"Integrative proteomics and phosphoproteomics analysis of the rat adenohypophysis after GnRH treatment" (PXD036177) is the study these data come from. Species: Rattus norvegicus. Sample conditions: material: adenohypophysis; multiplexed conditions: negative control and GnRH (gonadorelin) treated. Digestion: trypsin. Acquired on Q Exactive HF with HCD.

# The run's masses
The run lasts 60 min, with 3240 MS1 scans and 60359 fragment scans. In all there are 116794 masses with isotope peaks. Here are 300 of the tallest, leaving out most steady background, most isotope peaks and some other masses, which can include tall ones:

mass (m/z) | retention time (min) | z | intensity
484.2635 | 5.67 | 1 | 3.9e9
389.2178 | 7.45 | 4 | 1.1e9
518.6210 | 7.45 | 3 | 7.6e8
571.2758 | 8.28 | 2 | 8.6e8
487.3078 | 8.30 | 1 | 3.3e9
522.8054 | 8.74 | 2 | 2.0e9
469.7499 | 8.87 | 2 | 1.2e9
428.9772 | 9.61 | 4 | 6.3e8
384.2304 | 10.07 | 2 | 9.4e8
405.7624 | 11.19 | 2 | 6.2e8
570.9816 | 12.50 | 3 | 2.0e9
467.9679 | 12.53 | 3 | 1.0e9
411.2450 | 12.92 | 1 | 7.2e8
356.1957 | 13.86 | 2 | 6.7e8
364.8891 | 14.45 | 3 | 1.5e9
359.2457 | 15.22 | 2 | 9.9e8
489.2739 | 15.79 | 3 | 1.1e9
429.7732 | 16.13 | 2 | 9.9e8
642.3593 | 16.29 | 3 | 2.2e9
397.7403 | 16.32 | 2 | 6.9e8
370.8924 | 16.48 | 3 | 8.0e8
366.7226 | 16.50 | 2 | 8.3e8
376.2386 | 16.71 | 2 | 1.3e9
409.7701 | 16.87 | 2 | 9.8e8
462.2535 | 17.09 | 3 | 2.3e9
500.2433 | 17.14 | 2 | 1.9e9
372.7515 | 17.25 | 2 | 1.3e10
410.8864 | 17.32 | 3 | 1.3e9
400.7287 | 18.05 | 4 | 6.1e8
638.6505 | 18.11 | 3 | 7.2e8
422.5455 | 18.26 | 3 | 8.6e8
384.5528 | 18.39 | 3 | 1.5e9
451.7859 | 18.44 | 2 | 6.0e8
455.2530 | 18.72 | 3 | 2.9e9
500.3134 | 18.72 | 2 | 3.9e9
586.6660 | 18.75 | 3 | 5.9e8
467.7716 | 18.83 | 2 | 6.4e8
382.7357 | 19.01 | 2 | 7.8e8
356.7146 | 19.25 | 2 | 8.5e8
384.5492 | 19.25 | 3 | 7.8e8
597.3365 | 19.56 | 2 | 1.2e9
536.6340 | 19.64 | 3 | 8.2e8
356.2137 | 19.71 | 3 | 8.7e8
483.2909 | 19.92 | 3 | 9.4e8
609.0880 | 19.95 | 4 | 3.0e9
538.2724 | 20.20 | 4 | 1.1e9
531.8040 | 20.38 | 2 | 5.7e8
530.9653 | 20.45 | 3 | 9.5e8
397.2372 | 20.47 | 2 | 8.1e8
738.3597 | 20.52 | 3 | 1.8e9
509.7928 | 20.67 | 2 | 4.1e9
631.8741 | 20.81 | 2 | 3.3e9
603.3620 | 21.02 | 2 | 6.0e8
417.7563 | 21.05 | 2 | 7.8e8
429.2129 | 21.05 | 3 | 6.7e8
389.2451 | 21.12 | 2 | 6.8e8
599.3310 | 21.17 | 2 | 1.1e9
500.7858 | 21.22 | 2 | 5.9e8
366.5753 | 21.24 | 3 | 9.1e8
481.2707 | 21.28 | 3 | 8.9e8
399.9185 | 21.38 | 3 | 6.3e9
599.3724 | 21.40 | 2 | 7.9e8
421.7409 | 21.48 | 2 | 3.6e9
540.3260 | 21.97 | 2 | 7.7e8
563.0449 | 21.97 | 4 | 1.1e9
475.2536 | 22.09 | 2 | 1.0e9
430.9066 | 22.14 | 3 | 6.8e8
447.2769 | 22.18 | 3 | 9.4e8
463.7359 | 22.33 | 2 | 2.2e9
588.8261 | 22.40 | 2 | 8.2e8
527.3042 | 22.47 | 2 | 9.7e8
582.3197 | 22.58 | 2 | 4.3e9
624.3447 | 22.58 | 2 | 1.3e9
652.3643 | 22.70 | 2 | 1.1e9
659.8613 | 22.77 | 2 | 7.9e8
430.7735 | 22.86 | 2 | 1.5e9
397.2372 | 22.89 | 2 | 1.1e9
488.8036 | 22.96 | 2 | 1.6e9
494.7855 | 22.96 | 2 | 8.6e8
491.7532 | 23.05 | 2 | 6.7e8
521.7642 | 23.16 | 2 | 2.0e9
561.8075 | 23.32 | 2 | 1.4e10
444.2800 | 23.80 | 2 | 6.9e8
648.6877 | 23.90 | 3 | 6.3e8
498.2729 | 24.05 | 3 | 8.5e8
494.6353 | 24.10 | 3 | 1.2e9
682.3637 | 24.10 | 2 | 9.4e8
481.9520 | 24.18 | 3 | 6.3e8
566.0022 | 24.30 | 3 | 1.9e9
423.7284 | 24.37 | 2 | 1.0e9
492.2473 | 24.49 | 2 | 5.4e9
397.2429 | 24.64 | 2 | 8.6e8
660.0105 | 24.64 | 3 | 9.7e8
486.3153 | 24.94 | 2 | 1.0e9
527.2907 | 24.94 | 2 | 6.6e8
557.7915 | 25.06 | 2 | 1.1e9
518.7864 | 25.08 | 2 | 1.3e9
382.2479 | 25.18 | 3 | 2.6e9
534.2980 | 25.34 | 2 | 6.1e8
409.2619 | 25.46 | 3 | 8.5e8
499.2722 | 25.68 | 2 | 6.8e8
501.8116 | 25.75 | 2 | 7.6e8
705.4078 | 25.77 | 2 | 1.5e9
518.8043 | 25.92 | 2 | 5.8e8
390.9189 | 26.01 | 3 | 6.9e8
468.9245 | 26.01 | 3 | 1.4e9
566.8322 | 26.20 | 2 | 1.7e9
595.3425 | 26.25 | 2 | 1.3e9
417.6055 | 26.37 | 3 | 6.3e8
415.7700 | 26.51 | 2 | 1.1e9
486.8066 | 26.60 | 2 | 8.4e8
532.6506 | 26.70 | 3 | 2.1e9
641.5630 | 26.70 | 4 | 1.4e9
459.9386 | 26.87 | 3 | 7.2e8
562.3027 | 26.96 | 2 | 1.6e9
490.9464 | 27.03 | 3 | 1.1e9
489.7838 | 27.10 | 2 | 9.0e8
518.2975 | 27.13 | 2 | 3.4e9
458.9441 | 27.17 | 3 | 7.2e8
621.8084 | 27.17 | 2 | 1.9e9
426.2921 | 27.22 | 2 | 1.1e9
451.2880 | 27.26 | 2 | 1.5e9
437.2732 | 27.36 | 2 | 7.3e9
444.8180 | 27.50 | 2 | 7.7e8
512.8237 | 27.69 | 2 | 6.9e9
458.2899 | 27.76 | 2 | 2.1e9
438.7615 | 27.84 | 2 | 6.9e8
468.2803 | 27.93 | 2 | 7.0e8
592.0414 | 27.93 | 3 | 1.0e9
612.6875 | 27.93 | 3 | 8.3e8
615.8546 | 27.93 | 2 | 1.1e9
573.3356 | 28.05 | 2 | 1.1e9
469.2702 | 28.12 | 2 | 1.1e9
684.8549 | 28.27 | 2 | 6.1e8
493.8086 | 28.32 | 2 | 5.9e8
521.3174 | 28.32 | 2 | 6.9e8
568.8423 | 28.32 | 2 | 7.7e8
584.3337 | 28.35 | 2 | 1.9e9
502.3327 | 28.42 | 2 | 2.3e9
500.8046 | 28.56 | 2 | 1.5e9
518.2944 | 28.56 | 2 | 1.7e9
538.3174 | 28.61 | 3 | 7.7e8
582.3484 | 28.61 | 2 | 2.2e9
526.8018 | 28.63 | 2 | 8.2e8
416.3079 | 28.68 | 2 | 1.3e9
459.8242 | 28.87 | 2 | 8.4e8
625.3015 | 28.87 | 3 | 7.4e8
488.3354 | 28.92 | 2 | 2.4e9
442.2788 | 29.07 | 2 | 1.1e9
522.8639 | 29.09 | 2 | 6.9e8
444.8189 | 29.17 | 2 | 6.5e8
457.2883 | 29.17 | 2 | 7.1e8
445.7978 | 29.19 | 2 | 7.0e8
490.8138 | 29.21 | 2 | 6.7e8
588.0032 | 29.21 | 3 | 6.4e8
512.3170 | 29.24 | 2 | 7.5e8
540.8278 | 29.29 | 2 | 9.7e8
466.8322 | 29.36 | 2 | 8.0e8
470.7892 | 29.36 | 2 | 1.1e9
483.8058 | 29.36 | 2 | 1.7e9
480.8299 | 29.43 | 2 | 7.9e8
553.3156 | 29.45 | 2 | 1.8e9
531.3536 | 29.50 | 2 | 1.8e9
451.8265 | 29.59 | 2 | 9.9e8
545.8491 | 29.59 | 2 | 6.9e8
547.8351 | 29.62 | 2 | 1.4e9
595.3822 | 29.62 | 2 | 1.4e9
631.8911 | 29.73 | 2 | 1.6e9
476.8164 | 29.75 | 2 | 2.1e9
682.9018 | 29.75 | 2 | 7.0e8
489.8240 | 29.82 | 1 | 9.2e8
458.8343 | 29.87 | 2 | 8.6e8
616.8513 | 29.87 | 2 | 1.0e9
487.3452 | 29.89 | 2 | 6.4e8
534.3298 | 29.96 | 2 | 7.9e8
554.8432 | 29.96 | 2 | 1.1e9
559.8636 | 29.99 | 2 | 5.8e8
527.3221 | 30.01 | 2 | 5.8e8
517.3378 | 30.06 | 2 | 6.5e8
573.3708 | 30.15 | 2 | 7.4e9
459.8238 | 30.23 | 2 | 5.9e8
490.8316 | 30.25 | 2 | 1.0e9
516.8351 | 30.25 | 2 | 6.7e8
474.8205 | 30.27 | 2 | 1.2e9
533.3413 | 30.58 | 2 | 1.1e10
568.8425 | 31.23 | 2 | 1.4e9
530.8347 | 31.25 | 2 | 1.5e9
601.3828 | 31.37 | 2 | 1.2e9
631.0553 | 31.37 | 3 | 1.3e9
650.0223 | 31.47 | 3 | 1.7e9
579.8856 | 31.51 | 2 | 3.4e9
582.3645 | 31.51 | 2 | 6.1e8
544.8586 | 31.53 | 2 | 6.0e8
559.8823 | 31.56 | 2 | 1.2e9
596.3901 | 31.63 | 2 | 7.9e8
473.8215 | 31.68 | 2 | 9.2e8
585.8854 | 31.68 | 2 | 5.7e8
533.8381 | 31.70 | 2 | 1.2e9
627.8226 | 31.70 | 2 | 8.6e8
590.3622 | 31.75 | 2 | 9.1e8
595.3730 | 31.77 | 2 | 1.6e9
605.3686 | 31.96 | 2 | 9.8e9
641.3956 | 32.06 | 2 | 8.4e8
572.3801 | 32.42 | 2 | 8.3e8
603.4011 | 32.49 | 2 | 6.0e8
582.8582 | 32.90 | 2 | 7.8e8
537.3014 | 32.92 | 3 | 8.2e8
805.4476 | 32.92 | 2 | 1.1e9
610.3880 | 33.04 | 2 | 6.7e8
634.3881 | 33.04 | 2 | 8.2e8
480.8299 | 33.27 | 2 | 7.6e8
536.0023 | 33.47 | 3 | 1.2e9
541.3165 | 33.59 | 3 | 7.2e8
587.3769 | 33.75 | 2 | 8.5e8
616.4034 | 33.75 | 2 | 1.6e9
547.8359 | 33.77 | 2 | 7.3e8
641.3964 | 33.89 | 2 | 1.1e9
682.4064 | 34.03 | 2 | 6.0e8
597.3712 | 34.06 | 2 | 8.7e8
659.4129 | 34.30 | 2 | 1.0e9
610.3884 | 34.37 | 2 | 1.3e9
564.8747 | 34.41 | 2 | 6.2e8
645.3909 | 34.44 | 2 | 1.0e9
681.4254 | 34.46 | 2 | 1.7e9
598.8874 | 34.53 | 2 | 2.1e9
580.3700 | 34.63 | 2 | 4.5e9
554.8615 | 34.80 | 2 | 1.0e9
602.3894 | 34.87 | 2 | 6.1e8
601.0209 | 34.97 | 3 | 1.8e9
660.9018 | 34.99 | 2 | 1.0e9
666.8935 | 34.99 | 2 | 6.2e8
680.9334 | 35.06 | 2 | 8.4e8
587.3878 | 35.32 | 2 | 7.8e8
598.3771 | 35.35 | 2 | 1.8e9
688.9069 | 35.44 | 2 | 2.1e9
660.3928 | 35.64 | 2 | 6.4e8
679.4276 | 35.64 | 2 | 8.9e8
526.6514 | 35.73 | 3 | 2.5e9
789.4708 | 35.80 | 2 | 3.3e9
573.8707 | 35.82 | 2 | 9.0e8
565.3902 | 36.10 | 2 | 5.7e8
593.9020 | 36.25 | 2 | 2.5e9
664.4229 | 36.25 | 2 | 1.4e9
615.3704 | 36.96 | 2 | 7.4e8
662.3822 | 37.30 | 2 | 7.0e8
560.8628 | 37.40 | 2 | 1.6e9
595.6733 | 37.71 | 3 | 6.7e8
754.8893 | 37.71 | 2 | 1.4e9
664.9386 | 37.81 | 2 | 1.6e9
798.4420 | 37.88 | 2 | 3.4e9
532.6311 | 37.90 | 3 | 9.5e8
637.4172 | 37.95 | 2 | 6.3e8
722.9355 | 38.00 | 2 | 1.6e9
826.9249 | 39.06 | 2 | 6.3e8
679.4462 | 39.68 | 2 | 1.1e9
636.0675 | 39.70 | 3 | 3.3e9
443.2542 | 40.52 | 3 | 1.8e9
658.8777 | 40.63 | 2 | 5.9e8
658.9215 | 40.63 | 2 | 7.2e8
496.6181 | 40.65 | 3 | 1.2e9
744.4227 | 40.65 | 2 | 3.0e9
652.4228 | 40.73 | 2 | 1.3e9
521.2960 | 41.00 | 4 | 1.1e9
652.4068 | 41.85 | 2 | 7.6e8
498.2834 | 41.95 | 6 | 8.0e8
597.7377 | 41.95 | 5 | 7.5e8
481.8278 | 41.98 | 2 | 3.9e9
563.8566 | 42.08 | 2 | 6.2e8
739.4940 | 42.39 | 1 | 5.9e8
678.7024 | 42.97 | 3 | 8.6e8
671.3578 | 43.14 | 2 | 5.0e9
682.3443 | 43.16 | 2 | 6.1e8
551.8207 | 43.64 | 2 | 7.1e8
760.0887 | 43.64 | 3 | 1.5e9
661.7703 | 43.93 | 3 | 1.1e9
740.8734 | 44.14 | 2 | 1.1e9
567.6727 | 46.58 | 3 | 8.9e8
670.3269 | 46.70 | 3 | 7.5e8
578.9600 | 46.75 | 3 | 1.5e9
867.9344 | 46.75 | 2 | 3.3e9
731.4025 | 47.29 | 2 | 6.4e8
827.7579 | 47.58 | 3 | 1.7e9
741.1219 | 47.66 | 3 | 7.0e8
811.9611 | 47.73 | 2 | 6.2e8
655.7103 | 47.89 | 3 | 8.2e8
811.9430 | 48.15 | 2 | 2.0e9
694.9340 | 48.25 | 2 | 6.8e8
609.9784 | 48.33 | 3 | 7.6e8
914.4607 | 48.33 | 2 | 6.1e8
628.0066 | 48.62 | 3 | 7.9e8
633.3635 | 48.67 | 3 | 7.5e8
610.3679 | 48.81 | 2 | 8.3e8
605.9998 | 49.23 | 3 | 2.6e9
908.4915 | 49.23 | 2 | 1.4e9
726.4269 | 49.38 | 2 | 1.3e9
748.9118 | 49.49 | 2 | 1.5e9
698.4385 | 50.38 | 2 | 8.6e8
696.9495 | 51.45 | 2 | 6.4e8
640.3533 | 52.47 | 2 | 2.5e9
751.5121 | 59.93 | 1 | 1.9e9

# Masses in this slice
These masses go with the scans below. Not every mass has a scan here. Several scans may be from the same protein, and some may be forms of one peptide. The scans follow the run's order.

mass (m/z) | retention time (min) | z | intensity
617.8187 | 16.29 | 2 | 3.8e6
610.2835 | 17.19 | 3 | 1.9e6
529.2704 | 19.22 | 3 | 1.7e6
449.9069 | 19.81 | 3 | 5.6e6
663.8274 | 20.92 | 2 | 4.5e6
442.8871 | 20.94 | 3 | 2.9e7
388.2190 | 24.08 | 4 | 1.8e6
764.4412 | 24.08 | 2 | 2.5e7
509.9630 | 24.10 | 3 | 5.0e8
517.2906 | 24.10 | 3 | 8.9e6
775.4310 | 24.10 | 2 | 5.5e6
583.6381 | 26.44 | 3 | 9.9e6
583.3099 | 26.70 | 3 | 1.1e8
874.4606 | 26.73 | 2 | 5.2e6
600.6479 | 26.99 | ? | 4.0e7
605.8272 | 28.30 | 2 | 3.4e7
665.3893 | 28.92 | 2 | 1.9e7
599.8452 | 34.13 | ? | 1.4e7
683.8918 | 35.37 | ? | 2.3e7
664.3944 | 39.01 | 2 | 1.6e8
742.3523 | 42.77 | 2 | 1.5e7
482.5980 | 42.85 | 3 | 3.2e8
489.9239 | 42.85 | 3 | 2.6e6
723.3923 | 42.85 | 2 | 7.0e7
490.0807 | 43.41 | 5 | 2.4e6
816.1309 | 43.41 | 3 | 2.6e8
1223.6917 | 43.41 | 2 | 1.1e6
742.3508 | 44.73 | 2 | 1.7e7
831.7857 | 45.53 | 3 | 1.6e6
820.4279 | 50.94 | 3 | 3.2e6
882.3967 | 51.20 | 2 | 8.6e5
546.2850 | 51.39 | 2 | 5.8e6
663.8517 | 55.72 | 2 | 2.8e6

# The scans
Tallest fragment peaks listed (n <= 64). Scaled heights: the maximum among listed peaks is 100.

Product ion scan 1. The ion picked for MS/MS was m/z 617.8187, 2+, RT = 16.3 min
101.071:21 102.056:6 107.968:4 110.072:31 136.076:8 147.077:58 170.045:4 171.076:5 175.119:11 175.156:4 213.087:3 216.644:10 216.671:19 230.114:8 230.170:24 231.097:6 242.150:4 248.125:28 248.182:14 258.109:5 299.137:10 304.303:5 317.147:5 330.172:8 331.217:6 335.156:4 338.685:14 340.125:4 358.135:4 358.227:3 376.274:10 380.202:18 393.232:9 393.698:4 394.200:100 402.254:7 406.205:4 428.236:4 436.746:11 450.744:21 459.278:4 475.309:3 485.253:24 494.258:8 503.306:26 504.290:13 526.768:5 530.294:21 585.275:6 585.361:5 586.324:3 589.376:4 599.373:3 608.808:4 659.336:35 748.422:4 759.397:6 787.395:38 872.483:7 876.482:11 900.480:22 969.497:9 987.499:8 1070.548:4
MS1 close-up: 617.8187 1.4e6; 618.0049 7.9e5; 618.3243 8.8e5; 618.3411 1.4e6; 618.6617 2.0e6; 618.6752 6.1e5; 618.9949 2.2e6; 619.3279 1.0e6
Annotation: 101.071 (Imm-Q), 102.056 (Imm-E), 110.072 (Imm-H), 136.076 (Imm-Y), 147.077 (y1), 230.114 (y2-H2O), 230.170 (whole tag), 231.097 (y2-NH3), 242.150 (int QL), 248.125 (y2), 258.109 (int EQ), 317.147 (y3-H2O), 335.156 (y3), 393.232 (b1), 394.200 (b4++), 450.744 (b5++), 485.253 (b6-H2O++), 494.258 (b6++), 530.294 (b2), 608.808 (p-H2O++), 659.336 (b3), 759.397 (a4), 787.395 (b4), 872.483 (a5), 900.480 (b5), 969.497 (b6-H2O), 1070.548 (b7-H2O)
Best match: (+229.16)-YHEQLSTQ
Posterior probability: 99%

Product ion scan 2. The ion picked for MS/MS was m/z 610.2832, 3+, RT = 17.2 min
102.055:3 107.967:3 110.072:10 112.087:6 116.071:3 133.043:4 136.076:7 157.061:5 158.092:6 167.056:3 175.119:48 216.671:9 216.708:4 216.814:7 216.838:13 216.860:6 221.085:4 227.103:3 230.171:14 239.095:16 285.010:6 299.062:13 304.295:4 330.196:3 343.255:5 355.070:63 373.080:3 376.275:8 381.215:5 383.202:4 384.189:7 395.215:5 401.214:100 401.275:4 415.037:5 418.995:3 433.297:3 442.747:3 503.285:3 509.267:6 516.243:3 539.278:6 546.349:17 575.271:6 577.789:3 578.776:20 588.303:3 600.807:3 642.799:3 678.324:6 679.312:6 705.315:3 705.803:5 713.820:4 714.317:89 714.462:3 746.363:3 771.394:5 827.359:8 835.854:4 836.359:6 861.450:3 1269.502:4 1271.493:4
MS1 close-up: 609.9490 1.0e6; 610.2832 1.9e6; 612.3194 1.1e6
Annotation: 102.055 (Imm-E), 112.087 (Imm-R-NH3), 133.043 (Imm-C(cam)), 136.076 (Imm-Y), 158.092 (y1-NH3), 175.119 (y1), 227.103 (int PE), 230.171 (whole tag), 330.196 (b3++), 343.255 (b1), 383.202 (y3-H2O), 384.189 (y3-NH3), 401.214 (y3), 503.285 (b2), 516.243 (y4), 575.271 (b7++), 679.312 (y5), 705.315 (b9-H2O++), 705.803 (b9-NH3++), 714.317 (b9++), 827.359 (b11++)
Best match: (+229.16)-IC(+57.02)RESNC(+57.02)YDPER at M+1
Posterior probability: 99%

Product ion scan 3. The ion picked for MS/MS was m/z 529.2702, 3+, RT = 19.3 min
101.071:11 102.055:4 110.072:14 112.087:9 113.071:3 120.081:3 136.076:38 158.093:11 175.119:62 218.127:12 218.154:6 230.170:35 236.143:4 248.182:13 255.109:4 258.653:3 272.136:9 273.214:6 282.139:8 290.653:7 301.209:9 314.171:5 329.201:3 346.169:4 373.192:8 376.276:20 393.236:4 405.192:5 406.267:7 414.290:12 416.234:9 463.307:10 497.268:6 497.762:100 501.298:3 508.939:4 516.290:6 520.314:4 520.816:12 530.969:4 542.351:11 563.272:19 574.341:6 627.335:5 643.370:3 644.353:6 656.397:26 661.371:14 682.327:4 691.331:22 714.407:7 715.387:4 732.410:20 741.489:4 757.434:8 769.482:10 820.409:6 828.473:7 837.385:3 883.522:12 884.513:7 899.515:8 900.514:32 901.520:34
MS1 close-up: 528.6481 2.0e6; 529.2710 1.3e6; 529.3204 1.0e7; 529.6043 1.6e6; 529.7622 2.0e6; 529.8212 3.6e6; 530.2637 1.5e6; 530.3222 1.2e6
Annotation: 101.071 (Imm-Q), 136.076 (Imm-Y), 230.170 (whole tag), 376.276 (y1), 416.234 (b2), 463.307 (y2), 563.272 (b3), 574.341 (y3), 627.335 (b4-CH4SO), 643.370 (y4-H2O), 644.353 (y4-NH3), 661.371 (y4), 691.331 (b4), 714.407 (y5-H2O), 715.387 (y5-NH3), 732.410 (y5)
Best match: (+229.16)-DAM(+15.99)QYASE(-18.01)SK(+229.16)
Posterior probability: 55%
Not ruled out: (+229.16)-DAM(+15.99)QYAS(-18.01)ESK(+229.16) (35%)
The site of the modification is ambiguous.

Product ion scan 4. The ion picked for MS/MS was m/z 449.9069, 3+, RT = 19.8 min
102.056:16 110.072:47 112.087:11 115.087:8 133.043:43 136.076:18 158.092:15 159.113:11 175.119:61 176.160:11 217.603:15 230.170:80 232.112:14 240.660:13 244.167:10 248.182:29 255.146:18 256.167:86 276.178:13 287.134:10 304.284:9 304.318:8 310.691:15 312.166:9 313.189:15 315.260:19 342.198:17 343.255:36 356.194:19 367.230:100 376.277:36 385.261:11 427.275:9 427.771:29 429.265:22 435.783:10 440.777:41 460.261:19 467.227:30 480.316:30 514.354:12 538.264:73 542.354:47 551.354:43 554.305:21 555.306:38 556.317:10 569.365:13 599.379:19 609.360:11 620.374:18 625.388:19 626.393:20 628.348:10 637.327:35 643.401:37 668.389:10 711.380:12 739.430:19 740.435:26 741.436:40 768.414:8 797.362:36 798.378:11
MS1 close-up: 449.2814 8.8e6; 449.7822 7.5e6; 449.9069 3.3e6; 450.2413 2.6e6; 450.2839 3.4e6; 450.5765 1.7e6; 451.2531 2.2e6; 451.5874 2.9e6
Annotation: 102.056 (Imm-E), 110.072 (Imm-H), 112.087 (Imm-R-NH3), 133.043 (Imm-C(cam)), 136.076 (Imm-Y), 158.092 (y1-NH3), 175.119 (y1), 230.170 (whole tag), 240.660 (b2++), 276.178 (b3++), 287.134 (y2-NH3), 356.194 (b4++), 367.230 (b1), 467.227 (y3), 480.316 (b2), 538.264 (y4), 551.354 (b3), 637.327 (y5), 711.380 (b4), 797.362 (y6)
Best match: (+229.16)-HLAC(+57.02)VAYER
Posterior probability: 99%

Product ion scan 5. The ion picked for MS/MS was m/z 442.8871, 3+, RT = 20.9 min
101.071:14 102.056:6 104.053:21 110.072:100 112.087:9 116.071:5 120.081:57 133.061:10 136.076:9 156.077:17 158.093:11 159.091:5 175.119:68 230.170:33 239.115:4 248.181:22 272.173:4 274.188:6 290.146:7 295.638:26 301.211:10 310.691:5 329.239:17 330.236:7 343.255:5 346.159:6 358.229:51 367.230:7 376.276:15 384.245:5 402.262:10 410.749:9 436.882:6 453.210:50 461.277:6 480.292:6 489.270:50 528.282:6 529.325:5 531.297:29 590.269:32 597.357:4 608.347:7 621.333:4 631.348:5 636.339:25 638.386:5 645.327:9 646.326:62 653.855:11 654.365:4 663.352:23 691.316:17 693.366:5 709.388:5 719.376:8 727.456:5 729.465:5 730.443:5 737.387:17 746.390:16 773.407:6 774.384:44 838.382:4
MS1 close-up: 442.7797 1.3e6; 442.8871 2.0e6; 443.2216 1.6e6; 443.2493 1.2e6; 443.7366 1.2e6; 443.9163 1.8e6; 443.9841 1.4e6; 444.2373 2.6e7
Annotation: 101.071 (Imm-Q), 104.053 (Imm-M), 110.072 (Imm-H), 112.087 (Imm-R-NH3), 120.081 (Imm-F), 136.076 (Imm-Y), 158.093 (y1-NH3), 175.119 (y1), 230.170 (whole tag), 239.115 (int TH), 290.146 (y2), 295.638 (y4++), 330.236 (a1), 346.159 (y5++), 358.229 (b1), 436.882 (p-H2O+++), 453.210 (y3), 461.277 (a2), 489.270 (b2), 590.269 (y4), 608.347 (a3), 636.339 (b3), 691.316 (y5), 709.388 (a4), 719.376 (b4-H2O), 737.387 (b4), 838.382 (y6)
Best match: (+229.16)-QMFTHYDR
Posterior probability: 99%

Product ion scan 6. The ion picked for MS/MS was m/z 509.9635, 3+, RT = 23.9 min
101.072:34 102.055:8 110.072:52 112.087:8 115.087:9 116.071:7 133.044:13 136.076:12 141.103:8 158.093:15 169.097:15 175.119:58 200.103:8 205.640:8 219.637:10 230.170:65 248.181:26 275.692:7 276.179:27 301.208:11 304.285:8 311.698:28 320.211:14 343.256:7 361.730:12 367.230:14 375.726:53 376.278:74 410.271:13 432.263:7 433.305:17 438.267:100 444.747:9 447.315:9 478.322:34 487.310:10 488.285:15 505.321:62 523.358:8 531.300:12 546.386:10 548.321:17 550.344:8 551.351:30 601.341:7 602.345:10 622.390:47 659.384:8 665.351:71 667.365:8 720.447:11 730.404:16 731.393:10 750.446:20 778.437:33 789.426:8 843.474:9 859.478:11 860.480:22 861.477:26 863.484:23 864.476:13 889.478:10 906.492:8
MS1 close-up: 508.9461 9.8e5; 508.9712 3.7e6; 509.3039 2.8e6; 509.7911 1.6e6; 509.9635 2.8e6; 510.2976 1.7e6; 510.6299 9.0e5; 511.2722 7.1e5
Annotation: 101.072 (Imm-Q), 102.055 (Imm-E), 110.072 (Imm-H), 133.044 (Imm-C(cam)), 200.103 (int AQ), 219.637 (b2++), 230.170 (whole tag), 276.179 (b3++), 301.208 (b1), 311.698 (b4++), 375.726 (b5++), 376.278 (y1), 410.271 (a2), 432.263 (b6++), 438.267 (b2), 444.747 (y5-H2O++), 487.310 (y2-H2O), 505.321 (y2), 523.358 (a3), 551.351 (b3), 622.390 (b4), 665.351 (y3), 750.446 (b5), 778.437 (y4), 889.478 (y5-NH3), 906.492 (y5)
Best match: (+229.16)-AHIAQLC(+57.02)EK(+229.16)
Posterior probability: 99%

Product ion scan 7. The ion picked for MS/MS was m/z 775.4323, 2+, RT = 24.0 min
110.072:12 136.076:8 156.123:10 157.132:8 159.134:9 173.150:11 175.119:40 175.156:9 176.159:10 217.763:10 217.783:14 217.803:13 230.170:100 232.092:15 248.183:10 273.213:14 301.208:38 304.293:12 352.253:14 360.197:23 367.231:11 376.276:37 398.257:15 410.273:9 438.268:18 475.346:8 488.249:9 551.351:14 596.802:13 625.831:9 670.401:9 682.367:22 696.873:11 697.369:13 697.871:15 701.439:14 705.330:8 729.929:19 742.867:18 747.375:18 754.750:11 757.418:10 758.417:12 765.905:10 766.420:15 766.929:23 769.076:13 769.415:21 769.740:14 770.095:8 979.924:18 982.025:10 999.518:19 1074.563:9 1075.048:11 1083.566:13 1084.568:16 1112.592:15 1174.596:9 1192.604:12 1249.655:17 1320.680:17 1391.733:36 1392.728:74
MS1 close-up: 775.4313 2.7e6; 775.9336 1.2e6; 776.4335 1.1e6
Relative to scan 6, the neutral mass is about 21.98 Da heavier. Shared peaks include that scan's b1, b2, b3 and y1.
Annotation: 110.072 (Imm-H), 230.170 (whole tag), 273.213 (a1), 301.208 (b1), 376.276 (y1), 410.273 (a2), 438.268 (b2), 551.351 (b3), 766.420 (p-H2O++), 766.929 (p-NH3++), 999.518 (y6), 1112.592 (y7), 1174.596 (b8), 1249.655 (y8)
Best match: (+229.16)-AHIAQLC(+57.02)EK(+229.16) with a sodium ion in place of a proton (+21.982 Da) (unlocalised)
Posterior probability: 90%

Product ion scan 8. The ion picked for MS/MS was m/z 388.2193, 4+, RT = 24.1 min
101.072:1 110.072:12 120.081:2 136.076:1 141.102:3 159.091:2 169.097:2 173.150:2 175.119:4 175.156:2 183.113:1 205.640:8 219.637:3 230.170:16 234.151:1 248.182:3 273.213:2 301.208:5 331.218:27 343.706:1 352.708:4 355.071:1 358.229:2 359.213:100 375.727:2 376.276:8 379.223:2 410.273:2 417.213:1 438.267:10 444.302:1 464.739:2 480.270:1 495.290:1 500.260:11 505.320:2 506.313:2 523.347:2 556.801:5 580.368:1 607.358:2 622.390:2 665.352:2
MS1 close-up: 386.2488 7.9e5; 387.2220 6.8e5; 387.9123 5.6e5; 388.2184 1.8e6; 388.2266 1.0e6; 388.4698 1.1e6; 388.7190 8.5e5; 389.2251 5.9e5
Annotation: none
Best match: unidentified

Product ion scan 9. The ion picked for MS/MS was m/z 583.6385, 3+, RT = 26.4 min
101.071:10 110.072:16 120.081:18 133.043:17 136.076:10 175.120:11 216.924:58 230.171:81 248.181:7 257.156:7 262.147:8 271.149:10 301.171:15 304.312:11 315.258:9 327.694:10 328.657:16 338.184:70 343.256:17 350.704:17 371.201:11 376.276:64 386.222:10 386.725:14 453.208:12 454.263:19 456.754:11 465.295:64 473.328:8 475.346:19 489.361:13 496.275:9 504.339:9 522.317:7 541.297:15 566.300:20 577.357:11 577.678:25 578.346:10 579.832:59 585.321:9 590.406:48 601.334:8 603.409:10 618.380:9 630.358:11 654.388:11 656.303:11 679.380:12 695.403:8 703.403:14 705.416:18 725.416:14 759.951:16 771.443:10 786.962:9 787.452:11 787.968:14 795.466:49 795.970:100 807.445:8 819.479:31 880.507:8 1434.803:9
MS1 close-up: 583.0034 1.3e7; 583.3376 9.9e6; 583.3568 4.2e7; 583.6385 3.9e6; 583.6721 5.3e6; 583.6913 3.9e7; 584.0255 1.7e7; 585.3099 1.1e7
Annotation: 101.071 (Imm-Q), 110.072 (Imm-H), 133.043 (Imm-C(cam)), 136.076 (Imm-Y), 175.120 (y1), 230.171 (whole tag), 262.147 (b3-H2O++), 271.149 (b3++), 327.694 (b4++), 338.184 (y2), 453.208 (y3), 454.263 (b2), 541.297 (b3), 566.300 (y4), 654.388 (b4), 679.380 (y5), 725.416 (b5), 807.445 (y6)
Best match: (+229.16)-HSSLAGC(+57.02)QIIN(+0.98)YR
Posterior probability: 99%

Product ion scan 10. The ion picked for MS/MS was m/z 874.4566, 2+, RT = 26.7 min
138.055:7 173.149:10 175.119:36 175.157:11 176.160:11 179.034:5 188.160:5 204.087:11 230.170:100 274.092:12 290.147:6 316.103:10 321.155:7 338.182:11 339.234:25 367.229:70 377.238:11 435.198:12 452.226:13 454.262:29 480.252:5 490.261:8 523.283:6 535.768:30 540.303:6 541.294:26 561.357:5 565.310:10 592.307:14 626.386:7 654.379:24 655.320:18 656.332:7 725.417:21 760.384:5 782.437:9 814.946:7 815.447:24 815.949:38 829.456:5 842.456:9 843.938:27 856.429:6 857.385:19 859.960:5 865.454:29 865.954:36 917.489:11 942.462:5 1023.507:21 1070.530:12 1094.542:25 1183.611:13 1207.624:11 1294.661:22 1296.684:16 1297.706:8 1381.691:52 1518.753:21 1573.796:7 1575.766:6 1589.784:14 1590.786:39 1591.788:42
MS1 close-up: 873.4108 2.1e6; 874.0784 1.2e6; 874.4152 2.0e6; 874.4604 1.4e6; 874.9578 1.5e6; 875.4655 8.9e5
Compared with scan 9, the neutral mass is about 1.00 Da lighter. The peaks in common include that scan's b2, b3, b4, b5, y1 and y2. Shifted by that mass: scan 9's y4 to 565.310.
Annotation: 175.119 (y1), 230.170 (whole tag), 321.155 (y2-NH3), 338.182 (y2), 339.234 (a1), 367.229 (b1), 435.198 (y3-NH3), 452.226 (y3), 454.262 (b2), 523.283 (b3-H2O), 535.768 (b8++), 541.294 (b3), 565.310 (y4), 592.307 (b9++), 626.386 (a4), 654.379 (b4), 725.417 (b5), 782.437 (b6), 865.454 (p-H2O++), 865.954 (p-NH3++), 942.462 (b7), 1023.507 (y8), 1070.530 (b8), 1094.542 (y9), 1183.611 (b9), 1207.624 (y10), 1294.661 (y11), 1296.684 (b10), 1381.691 (y12), 1573.796 (b12)
Best match: (+229.16)-HSSLAGC(+57.02)QIINYR
Posterior probability: 90%

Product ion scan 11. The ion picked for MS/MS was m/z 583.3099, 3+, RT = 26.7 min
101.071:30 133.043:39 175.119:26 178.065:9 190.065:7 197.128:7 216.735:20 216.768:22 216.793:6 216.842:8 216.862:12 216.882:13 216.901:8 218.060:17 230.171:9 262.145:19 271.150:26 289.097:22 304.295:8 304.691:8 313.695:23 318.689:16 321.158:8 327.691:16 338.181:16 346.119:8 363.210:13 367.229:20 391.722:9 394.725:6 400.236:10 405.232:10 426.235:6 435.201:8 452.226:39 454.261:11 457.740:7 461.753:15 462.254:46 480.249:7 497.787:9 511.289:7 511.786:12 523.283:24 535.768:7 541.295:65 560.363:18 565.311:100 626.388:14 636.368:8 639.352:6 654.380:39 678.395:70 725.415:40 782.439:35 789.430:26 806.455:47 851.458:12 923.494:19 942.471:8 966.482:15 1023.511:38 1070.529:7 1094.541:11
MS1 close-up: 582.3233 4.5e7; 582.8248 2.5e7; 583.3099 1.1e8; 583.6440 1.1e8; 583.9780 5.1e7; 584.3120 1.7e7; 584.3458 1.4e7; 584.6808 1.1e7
Same neutral mass as scan 10, in a different charge state and at about the same time. The peaks in common include that scan's b8, b8++, y1, y2, y3, y4, y8 and y9.
Annotation: 101.071 (Imm-Q), 133.043 (Imm-C(cam)), 175.119 (y1), 190.065 (int GC(+57.02)-CO), 218.060 (int GC(+57.02)), 230.171 (whole tag), 262.145 (b3-H2O++), 271.150 (b3++), 289.097 (int C(+57.02)Q), 318.689 (b4-H2O++), 321.158 (y2-NH3), 327.691 (b4++), 338.181 (y2), 346.119 (int GC(+57.02)Q), 363.210 (b5++), 367.229 (b1), 391.722 (b6++), 435.201 (y3-NH3), 452.226 (y3), 454.261 (b2), 523.283 (b3-H2O), 535.768 (b8++), 541.295 (b3), 565.311 (y4), 626.388 (a4), 636.368 (b4-H2O), 654.380 (b4), 678.395 (y5), 725.415 (b5), 782.439 (b6), 789.430 (y6-NH3), 806.455 (y6), 942.471 (b7), 966.482 (y7), 1023.511 (y8), 1070.529 (b8), 1094.541 (y9)
Best match: (+229.16)-HSSLAGC(+57.02)QIINYR
Posterior probability: 99%

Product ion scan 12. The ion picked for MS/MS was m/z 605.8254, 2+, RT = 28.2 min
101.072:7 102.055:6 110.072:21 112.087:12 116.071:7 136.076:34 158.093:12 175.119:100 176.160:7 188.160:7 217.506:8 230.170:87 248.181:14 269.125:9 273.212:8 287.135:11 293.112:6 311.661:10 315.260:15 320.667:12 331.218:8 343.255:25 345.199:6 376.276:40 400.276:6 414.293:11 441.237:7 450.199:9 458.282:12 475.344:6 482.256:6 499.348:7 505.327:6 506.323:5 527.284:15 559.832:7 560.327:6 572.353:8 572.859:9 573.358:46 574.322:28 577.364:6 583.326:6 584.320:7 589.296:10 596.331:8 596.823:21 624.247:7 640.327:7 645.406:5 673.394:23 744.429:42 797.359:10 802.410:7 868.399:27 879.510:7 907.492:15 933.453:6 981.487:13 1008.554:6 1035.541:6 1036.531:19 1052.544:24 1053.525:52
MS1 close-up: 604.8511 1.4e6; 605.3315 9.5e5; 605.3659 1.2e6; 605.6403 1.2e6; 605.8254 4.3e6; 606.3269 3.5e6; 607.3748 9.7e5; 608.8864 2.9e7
Compared with scan 4, this peptide measures about 137.06 Da lighter. The peaks in common include that scan's y1 and y6. Shifted by that mass: scan 4's b2 to 343.255 (b1 here), b3 to 414.293 (b2 here), b4 to 574.322 (b3 here).
Annotation: 102.055 (Imm-E), 112.087 (Imm-R-NH3), 136.076 (Imm-Y), 158.093 (y1-NH3), 175.119 (y1), 230.170 (whole tag), 287.135 (y2-NH3), 293.112 (int YE), 315.260 (a1), 343.255 (b1), 414.293 (b2), 450.199 (y3-NH3), 574.322 (b3), 596.823 (p-H2O++), 673.394 (b4), 744.429 (b5), 797.359 (y6), 868.399 (y7), 907.492 (b6), 1036.531 (b7)
Best match: (+229.16)-LAC(+57.02)VAYER
Posterior probability: 99%

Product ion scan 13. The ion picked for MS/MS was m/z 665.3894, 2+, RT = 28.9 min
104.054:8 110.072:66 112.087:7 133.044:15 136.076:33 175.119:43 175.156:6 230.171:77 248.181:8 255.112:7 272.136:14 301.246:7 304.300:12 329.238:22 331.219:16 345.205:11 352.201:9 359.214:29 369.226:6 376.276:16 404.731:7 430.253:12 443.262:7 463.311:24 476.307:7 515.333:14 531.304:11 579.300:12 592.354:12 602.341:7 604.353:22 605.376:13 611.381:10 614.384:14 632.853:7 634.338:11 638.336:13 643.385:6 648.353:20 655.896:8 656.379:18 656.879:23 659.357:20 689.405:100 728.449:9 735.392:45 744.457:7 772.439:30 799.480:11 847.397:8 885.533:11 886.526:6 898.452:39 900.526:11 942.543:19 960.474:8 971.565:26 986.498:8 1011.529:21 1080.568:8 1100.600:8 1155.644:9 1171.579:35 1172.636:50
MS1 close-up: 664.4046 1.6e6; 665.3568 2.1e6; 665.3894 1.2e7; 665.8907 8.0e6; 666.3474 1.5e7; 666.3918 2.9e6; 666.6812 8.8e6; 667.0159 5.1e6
Annotation: 112.087 (Imm-R-NH3), 175.119 (y1), 230.171 (whole tag), 272.136 (y2-NH3), 331.219 (a1), 359.214 (b1), 430.253 (b2), 531.304 (b3), 602.341 (b4), 656.379 (p-H2O++), 656.879 (p-NH3++), 659.357 (b5), 728.449 (y7), 772.439 (b6), 799.480 (y8), 885.533 (b7), 900.526 (y9), 942.543 (b8), 971.565 (y10), 1155.644 (b10)
Best match: (+229.16)-EATAGIIGVNR
Posterior probability: 99%

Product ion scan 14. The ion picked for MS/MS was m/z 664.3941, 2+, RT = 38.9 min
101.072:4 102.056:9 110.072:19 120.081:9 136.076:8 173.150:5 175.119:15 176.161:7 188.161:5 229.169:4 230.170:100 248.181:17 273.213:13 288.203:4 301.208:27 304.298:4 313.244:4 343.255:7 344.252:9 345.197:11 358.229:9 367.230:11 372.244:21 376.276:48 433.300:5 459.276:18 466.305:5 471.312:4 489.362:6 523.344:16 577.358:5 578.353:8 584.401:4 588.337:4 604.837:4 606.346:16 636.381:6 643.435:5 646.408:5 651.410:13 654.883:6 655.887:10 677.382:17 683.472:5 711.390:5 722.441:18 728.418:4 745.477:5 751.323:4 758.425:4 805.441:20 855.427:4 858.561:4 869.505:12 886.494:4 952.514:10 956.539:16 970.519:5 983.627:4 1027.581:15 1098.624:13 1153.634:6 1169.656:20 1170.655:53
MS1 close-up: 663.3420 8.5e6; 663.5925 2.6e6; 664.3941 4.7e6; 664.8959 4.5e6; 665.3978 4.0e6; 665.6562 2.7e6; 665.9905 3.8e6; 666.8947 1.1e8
Annotation: 101.072 (Imm-Q), 120.081 (Imm-F), 230.170 (whole tag), 273.213 (a1), 301.208 (b1), 344.252 (a2), 372.244 (b2), 376.276 (y1), 459.276 (b3), 523.344 (y2), 578.353 (a4), 588.337 (b4-H2O), 606.346 (b4), 677.382 (b5), 722.441 (y4), 805.441 (b6), 869.505 (y5), 952.514 (b7), 956.539 (y6), 1027.581 (y7)
Best match: (+229.16)-AASFAQFK(+229.16)
Posterior probability: 99%

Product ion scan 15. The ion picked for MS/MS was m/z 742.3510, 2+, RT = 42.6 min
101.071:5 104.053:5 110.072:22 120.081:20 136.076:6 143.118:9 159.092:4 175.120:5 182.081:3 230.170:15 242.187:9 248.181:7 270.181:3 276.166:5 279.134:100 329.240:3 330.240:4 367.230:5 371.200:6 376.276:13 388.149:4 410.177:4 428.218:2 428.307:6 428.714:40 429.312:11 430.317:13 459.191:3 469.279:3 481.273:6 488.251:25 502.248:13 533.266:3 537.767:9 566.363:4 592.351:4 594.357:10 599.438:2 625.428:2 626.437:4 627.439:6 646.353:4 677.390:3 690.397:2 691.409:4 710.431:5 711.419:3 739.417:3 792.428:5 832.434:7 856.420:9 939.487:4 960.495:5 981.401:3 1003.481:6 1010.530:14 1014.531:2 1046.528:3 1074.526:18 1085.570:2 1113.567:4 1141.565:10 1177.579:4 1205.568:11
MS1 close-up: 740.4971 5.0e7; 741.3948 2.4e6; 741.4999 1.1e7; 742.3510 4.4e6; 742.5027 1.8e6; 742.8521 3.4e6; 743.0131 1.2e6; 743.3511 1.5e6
Annotation: 104.053 (Imm-M), 110.072 (Imm-H), 120.081 (Imm-F), 136.076 (Imm-Y), 182.081 (y1), 230.170 (whole tag), 279.134 (y2), 367.230 (b1), 410.177 (y3), 428.714 (b5++), 481.273 (b2), 502.248 (b6++), 537.767 (b7++), 566.363 (a3), 594.357 (b3), 677.390 (b4-CH4SO), 856.420 (b5), 939.487 (b6-CH4SO), 1003.481 (b6), 1010.530 (b7-CH4SO), 1046.528 (a7), 1074.526 (b7), 1141.565 (b8-CH4SO), 1177.579 (a8), 1205.568 (b8)
Best match: (+229.16)-HNIM(+15.99)DFAMPY
Posterior probability: 99%

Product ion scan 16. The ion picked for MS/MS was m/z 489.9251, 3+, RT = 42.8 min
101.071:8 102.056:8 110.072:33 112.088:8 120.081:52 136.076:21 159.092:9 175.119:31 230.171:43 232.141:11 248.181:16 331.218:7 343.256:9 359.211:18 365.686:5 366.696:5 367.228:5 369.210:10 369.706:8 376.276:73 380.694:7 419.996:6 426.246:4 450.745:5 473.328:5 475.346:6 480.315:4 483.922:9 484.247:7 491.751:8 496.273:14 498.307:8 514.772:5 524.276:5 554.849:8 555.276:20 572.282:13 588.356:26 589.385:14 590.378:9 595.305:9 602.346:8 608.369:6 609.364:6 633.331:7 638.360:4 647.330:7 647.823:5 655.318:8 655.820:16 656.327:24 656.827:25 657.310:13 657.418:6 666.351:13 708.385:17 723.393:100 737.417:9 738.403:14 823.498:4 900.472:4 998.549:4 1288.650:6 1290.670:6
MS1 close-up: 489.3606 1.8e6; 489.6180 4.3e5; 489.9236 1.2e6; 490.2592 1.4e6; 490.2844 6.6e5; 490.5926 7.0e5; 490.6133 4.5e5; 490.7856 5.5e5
Annotation: none
Best match: no reliable match

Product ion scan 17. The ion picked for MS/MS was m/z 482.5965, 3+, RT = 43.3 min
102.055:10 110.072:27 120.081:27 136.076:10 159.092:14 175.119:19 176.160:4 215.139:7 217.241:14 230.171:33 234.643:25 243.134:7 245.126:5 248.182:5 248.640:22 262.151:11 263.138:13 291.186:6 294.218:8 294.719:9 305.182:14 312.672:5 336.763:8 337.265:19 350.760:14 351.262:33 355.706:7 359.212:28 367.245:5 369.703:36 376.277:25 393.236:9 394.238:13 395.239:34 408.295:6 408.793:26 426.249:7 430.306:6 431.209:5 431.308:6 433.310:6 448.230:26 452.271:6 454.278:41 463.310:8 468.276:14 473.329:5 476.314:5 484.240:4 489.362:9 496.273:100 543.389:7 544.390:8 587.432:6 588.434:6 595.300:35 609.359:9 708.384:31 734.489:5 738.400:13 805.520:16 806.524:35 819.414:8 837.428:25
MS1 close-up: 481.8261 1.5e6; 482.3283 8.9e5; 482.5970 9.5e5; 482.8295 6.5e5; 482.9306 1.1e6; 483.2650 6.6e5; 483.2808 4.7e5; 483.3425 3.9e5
Annotation: 102.055 (Imm-E), 110.072 (Imm-H), 120.081 (Imm-F), 159.092 (Imm-W), 175.119 (y1), 215.139 (int LE-CO), 230.171 (whole tag), 243.134 (int LE), 245.126 (y2-NH3), 248.640 (b2++), 262.151 (y2), 305.182 (b3++), 359.212 (b1), 369.703 (b4++), 426.249 (b5++), 431.209 (y3-NH3), 448.230 (y3), 468.276 (a2), 496.273 (b2), 595.300 (y4), 609.359 (b3), 708.384 (y5), 738.400 (b4), 819.414 (y6-H2O), 837.428 (y6)
Best match: (+229.16)-EHLELFWSR
Posterior probability: 99%

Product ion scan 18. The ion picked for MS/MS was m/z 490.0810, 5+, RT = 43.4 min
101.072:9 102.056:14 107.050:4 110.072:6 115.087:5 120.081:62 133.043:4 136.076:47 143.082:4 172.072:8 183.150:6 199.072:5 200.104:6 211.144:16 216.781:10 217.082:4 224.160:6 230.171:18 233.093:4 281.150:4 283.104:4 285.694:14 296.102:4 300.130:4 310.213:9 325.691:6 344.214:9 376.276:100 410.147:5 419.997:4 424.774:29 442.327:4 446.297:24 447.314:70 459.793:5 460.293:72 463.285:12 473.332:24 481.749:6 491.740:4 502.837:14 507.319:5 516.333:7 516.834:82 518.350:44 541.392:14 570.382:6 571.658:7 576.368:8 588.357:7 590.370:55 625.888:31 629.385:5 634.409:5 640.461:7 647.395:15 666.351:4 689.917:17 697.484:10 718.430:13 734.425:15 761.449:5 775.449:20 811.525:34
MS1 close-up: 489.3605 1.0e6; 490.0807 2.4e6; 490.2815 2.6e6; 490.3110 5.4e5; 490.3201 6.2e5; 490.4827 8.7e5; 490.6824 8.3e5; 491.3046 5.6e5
Annotation: 101.072 (Imm-Q), 102.056 (Imm-E), 115.087 (int AA-CO), 120.081 (Imm-F), 136.076 (Imm-Y), 143.082 (int AA), 172.072 (int GN), 199.072 (int SE-H2O), 200.104 (int AQ), 217.082 (int SE), 224.160 (y2++), 230.171 (whole tag), 300.130 (int QGN), 376.276 (y1), 424.774 (b3++), 447.314 (y2), 460.293 (b4++), 516.834 (b5++), 518.350 (y3), 590.370 (b6++), 625.888 (b7++), 629.385 (y4-H2O), 647.395 (y4), 689.917 (b8++), 718.430 (b9++), 734.425 (y5), 775.449 (b10++)
Best match: (+229.16)-K(+229.16)FNALFAQGNYSEAAK(+229.16)
Posterior probability: 99%

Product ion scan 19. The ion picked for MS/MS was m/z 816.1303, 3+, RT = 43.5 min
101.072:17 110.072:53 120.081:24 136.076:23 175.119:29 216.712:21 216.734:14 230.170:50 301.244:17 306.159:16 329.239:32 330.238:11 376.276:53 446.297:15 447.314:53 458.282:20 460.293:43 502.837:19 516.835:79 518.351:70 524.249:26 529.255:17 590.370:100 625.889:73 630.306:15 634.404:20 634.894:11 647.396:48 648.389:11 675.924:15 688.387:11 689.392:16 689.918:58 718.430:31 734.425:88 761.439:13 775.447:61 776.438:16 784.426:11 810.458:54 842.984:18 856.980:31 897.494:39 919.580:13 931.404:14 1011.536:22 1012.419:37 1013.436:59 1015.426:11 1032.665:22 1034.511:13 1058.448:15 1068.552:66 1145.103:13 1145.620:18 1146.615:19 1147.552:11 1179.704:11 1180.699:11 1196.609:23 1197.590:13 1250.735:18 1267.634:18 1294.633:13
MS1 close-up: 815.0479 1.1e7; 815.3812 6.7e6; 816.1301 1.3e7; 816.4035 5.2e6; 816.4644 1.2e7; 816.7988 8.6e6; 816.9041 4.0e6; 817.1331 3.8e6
The same neutral mass as scan 18, at another charge and at about the same time. Shared peaks include that scan's b8++, b9++, b10++, y1, y2, y3, y4 and y5.
Annotation: 101.072 (Imm-Q), 120.081 (Imm-F), 136.076 (Imm-Y), 230.170 (whole tag), 376.276 (y1), 447.314 (y2), 460.293 (b4++), 516.835 (b5++), 518.351 (y3), 590.370 (b6++), 625.889 (b7++), 647.396 (y4), 689.918 (b8++), 718.430 (b9++), 734.425 (y5), 775.447 (b10++), 810.458 (p-NH3+++), 856.980 (b11++), 897.494 (y6), 919.580 (b4), 1011.536 (y7), 1032.665 (b5), 1068.552 (y8), 1196.609 (y9)
Best match: (+229.16)-K(+229.16)FNALFAQGNYSEAAK(+229.16)
Posterior probability: 99%

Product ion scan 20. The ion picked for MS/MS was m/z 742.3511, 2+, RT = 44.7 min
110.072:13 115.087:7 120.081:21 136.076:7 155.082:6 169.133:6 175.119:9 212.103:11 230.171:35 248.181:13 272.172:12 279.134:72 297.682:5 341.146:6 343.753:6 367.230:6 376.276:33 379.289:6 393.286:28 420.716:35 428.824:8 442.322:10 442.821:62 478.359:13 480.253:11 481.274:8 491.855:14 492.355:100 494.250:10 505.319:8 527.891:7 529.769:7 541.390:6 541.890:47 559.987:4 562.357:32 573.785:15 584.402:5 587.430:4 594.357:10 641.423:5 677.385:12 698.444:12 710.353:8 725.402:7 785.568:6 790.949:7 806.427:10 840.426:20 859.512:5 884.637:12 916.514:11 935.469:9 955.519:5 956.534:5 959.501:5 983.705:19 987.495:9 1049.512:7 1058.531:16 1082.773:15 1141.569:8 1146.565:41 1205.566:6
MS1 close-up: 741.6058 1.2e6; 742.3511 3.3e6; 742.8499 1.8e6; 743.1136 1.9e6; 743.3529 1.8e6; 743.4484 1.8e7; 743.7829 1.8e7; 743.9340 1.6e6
The same precursor as scan 15, but 2 min later. A modification may sit on another residue here, which would move the fragments between the two sites. The peaks in common include that scan's b1, b2, b3, b8 and y2.
Annotation: 110.072 (Imm-H), 120.081 (Imm-F), 136.076 (Imm-Y), 230.171 (whole tag), 279.134 (y2), 367.230 (b1), 420.716 (b5++), 481.274 (b2), 494.250 (b6++), 529.769 (b7++), 594.357 (b3), 710.353 (p-CH4SO++), 725.402 (b4), 840.426 (b5), 959.501 (a6), 987.495 (b6), 1058.531 (b7), 1141.569 (b8-CH4SO), 1205.566 (b8)
Best match: (+229.16)-HNIMDFAM(+15.99)PY
Posterior probability: 99%

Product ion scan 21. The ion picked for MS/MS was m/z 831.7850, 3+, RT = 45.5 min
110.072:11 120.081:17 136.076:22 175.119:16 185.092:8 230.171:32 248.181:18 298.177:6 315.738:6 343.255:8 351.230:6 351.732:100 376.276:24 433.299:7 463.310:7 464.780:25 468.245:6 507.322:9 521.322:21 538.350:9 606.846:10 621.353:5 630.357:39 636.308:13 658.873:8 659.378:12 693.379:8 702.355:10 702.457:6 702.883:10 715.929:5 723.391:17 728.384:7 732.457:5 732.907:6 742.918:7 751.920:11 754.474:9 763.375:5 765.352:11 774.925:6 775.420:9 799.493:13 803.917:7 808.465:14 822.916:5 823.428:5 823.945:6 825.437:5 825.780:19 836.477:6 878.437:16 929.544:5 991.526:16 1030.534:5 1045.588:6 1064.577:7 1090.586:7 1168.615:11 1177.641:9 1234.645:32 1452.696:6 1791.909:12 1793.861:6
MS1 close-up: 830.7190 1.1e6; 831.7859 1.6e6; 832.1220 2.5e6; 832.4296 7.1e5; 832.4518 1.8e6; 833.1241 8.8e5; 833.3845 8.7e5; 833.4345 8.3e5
Annotation: 136.076 (Imm-Y), 175.119 (y1), 230.171 (whole tag), 351.732 (b2++), 464.780 (b4++), 521.322 (b5++), 621.353 (b6-H2O++), 630.357 (b6++), 636.308 (y5), 658.873 (b7++), 659.378 (b7++ M+1), 693.379 (b8-H2O++), 702.457 (b2), 742.918 (b9-H2O++), 751.920 (b9++), 765.352 (y6), 799.493 (b3), 808.465 (b10++), 825.780 (p-H2O+++), 878.437 (y7), 991.526 (y8), 1090.586 (y9), 1177.641 (y10), 1234.645 (y11), 1452.696 (y12), 1791.909 (y15)
Best match: (+229.16)-K(+229.16)DPELW(+31.99)GSVLLESNPYR
Posterior probability: 90%

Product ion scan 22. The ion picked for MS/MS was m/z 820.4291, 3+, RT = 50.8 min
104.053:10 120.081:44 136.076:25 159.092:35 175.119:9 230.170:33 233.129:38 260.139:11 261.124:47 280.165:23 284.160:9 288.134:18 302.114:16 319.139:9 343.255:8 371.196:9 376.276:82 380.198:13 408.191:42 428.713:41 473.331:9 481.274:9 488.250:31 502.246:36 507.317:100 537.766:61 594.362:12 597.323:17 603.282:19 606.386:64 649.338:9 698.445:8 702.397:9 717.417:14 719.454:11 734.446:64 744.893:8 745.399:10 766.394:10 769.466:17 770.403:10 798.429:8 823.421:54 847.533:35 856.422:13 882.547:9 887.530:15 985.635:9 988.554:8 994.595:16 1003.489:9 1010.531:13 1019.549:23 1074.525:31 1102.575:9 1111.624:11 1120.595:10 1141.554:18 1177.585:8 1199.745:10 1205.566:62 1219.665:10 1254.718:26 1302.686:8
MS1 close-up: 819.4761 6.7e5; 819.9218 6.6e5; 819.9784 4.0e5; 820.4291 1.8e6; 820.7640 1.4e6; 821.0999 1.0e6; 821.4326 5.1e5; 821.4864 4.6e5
Against scan 20, this peptide measures about 975.58 Da heavier. Shared peaks include that scan's b2, b3 and b8. Moved by the same mass: scan 20's y2 to 1254.718 (y8 here).
Annotation: 104.053 (Imm-M), 120.081 (Imm-F), 136.076 (Imm-Y), 230.170 (whole tag), 233.129 (int PY-CO), 261.124 (int PY), 371.196 (b4++), 376.276 (y1), 408.191 (int PYF), 428.713 (b5++), 481.274 (b2), 502.246 (b6++), 507.317 (y2), 537.766 (b7++), 594.362 (b3), 603.282 (b8++), 606.386 (y3), 649.338 (int PYFIQ), 717.417 (y4-NH3), 734.446 (y4), 847.533 (y5), 856.422 (b5), 994.595 (y6), 1003.489 (b6), 1010.531 (b7-CH4SO), 1074.525 (b7), 1205.566 (b8), 1254.718 (y8)
Best match: (+229.16)-HNIM(+15.99)DFAMPYFIQVMK(+229.16)
Posterior probability: 99%

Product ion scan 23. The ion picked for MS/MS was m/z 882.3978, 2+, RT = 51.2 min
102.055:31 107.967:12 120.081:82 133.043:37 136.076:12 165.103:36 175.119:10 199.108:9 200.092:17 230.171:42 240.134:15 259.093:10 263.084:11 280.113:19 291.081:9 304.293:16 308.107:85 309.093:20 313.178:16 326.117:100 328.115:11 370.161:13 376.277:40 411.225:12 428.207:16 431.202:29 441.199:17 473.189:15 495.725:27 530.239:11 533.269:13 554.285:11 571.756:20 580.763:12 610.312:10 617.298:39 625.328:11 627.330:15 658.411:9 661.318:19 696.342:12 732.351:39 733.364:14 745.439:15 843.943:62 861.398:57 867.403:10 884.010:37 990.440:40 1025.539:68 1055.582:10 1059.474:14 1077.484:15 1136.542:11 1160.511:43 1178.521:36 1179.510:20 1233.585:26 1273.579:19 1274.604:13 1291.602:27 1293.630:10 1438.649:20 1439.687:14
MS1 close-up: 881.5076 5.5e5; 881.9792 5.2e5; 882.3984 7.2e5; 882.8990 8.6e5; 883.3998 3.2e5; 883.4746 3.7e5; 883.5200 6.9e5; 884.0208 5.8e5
Annotation: 102.055 (Imm-E), 120.081 (Imm-F), 133.043 (Imm-C(cam)), 230.171 (whole tag), 308.107 (y2-H2O), 326.117 (y2), 473.189 (y3), 661.318 (b4), 732.351 (b5), 861.398 (b6), 990.440 (b7), 1160.511 (b9-H2O), 1178.521 (b9), 1291.602 (b10)
Best match: (+229.16)-MEGNAEESTLFC(+57.02)F
Posterior probability: 99%

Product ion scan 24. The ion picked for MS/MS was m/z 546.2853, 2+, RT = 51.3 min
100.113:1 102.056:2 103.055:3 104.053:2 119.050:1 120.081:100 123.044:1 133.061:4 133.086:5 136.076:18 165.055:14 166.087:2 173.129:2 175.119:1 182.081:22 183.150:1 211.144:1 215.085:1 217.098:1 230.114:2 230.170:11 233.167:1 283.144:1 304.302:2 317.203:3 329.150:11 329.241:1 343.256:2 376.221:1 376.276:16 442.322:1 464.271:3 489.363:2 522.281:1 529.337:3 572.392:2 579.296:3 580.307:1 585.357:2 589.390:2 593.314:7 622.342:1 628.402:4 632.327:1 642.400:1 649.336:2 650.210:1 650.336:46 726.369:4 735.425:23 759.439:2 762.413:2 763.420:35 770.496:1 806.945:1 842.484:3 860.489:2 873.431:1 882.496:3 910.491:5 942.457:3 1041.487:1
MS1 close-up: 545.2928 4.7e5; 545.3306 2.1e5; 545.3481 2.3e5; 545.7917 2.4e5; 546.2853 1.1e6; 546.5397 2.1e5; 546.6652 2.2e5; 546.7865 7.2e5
Annotation: 102.056 (Imm-E), 120.081 (Imm-F), 136.076 (Imm-Y), 182.081 (y1), 230.170 (whole tag), 317.203 (b1), 329.150 (y2), 464.271 (b2), 593.314 (b3), 622.342 (a4), 632.327 (b4-H2O), 650.336 (b4), 735.425 (a5), 763.420 (b5), 882.496 (a6), 910.491 (b6)
Best match: (+229.16)-SFEGLFY
Posterior probability: 98%

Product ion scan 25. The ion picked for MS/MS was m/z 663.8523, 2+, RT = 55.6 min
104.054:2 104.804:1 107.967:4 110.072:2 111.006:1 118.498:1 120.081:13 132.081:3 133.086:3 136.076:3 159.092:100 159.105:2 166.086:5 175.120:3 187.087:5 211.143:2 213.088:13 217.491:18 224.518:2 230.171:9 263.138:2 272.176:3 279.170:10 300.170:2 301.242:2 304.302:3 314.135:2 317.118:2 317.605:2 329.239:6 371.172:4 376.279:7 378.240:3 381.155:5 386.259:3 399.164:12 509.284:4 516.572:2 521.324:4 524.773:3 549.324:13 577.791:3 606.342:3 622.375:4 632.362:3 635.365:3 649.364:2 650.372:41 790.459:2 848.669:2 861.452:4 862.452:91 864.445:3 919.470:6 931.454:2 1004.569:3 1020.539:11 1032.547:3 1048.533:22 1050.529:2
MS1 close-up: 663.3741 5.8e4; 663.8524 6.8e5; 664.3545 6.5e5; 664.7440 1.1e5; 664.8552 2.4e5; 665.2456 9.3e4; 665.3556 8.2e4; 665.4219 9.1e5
Annotation: 120.081 (Imm-F), 136.076 (Imm-Y), 159.092 (Imm-W), 166.086 (y1), 213.088 (int PD), 230.171 (whole tag), 272.176 (int WI-CO), 279.170 (y2), 300.170 (int WI), 301.242 (a1), 314.135 (int TPD), 329.239 (b1), 386.259 (b2), 399.164 (int PDW), 521.324 (a3), 549.324 (b3), 622.375 (a4), 632.362 (b4-H2O), 650.372 (b4), 862.452 (b6), 1020.539 (a7), 1048.533 (b7)
Best match: (+229.16)-VGYTPDWIF
Posterior probability: 99%

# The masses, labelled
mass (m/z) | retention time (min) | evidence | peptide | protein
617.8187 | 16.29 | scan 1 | (+229.16)-YHEQLSTQ | Cltc
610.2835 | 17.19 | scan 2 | (+229.16)-IC(+57.02)RESNC(+57.02)YDPER at M+1 | Cltc
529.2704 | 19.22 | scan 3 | (+229.16)-DAM(+15.99)QYASE(-18.01)SK(+229.16) (site uncertain) | Cltc
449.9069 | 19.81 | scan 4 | (+229.16)-HLAC(+57.02)VAYER | Cltc
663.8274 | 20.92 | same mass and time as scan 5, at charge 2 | (+229.16)-QMFTHYDR | Cltc
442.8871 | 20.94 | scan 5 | (+229.16)-QMFTHYDR | Cltc
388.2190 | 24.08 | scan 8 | not assigned | -
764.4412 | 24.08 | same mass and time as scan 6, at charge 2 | (+229.16)-AHIAQLC(+57.02)EK(+229.16) | Cltc
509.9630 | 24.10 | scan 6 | (+229.16)-AHIAQLC(+57.02)EK(+229.16) | Cltc
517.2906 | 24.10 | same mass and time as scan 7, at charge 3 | (+229.16)-AHIAQLC(+57.02)EK(+229.16) with a sodium ion in place of a proton (+21.982 Da) (unlocalised) | Cltc
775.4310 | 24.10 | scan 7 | (+229.16)-AHIAQLC(+57.02)EK(+229.16) with a sodium ion in place of a proton (+21.982 Da); the site is not settled | Cltc
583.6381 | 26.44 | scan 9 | (+229.16)-HSSLAGC(+57.02)QIIN(+0.98)YR | Cltc
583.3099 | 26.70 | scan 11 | (+229.16)-HSSLAGC(+57.02)QIINYR | Cltc
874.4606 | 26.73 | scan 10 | (+229.16)-HSSLAGC(+57.02)QIINYR | Cltc
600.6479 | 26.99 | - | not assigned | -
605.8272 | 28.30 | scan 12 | (+229.16)-LAC(+57.02)VAYER | Cltc
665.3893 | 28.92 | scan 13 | (+229.16)-EATAGIIGVNR | Cltc
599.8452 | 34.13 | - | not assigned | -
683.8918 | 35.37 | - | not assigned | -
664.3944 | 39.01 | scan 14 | (+229.16)-AASFAQFK(+229.16) | Cltc
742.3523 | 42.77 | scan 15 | (+229.16)-HNIM(+15.99)DFAMPY | Cltc
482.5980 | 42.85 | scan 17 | (+229.16)-EHLELFWSR | Cltc
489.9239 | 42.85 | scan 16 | not assigned | -
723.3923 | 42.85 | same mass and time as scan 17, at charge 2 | (+229.16)-EHLELFWSR | Cltc
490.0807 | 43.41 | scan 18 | (+229.16)-K(+229.16)FNALFAQGNYSEAAK(+229.16) | Cltc
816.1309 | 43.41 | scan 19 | (+229.16)-K(+229.16)FNALFAQGNYSEAAK(+229.16) | Cltc
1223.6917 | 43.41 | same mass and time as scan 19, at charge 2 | (+229.16)-K(+229.16)FNALFAQGNYSEAAK(+229.16) | Cltc
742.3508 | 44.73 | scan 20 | (+229.16)-HNIMDFAM(+15.99)PY | Cltc
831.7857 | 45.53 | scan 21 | (+229.16)-K(+229.16)DPELW(+31.99)GSVLLESNPYR | Cltc
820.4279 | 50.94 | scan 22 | (+229.16)-HNIM(+15.99)DFAMPYFIQVMK(+229.16) | Cltc
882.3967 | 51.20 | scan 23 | (+229.16)-MEGNAEESTLFC(+57.02)F | Cltc
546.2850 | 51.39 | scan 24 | (+229.16)-SFEGLFY | Cltc
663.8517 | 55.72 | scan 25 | (+229.16)-VGYTPDWIF | Cltc

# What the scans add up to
- Scans 1, 2, 3, 4, 5, 6, 7, 9, 10, 11, 12, 13, 14, 15, 17, 18, 19, 20, 21, 22, 23, 24 and 25: 18 peptides of Clathrin heavy chain 1 (Cltc, P11442). These scans cover residues 145-157, 198-218, 310-320, 367-382, 508-516, 603-619, 689-696, 707-713, 747-758, 915-923, 951-967, 1334-1342, 1536-1545 and 1589-1604 of its 1675 residues.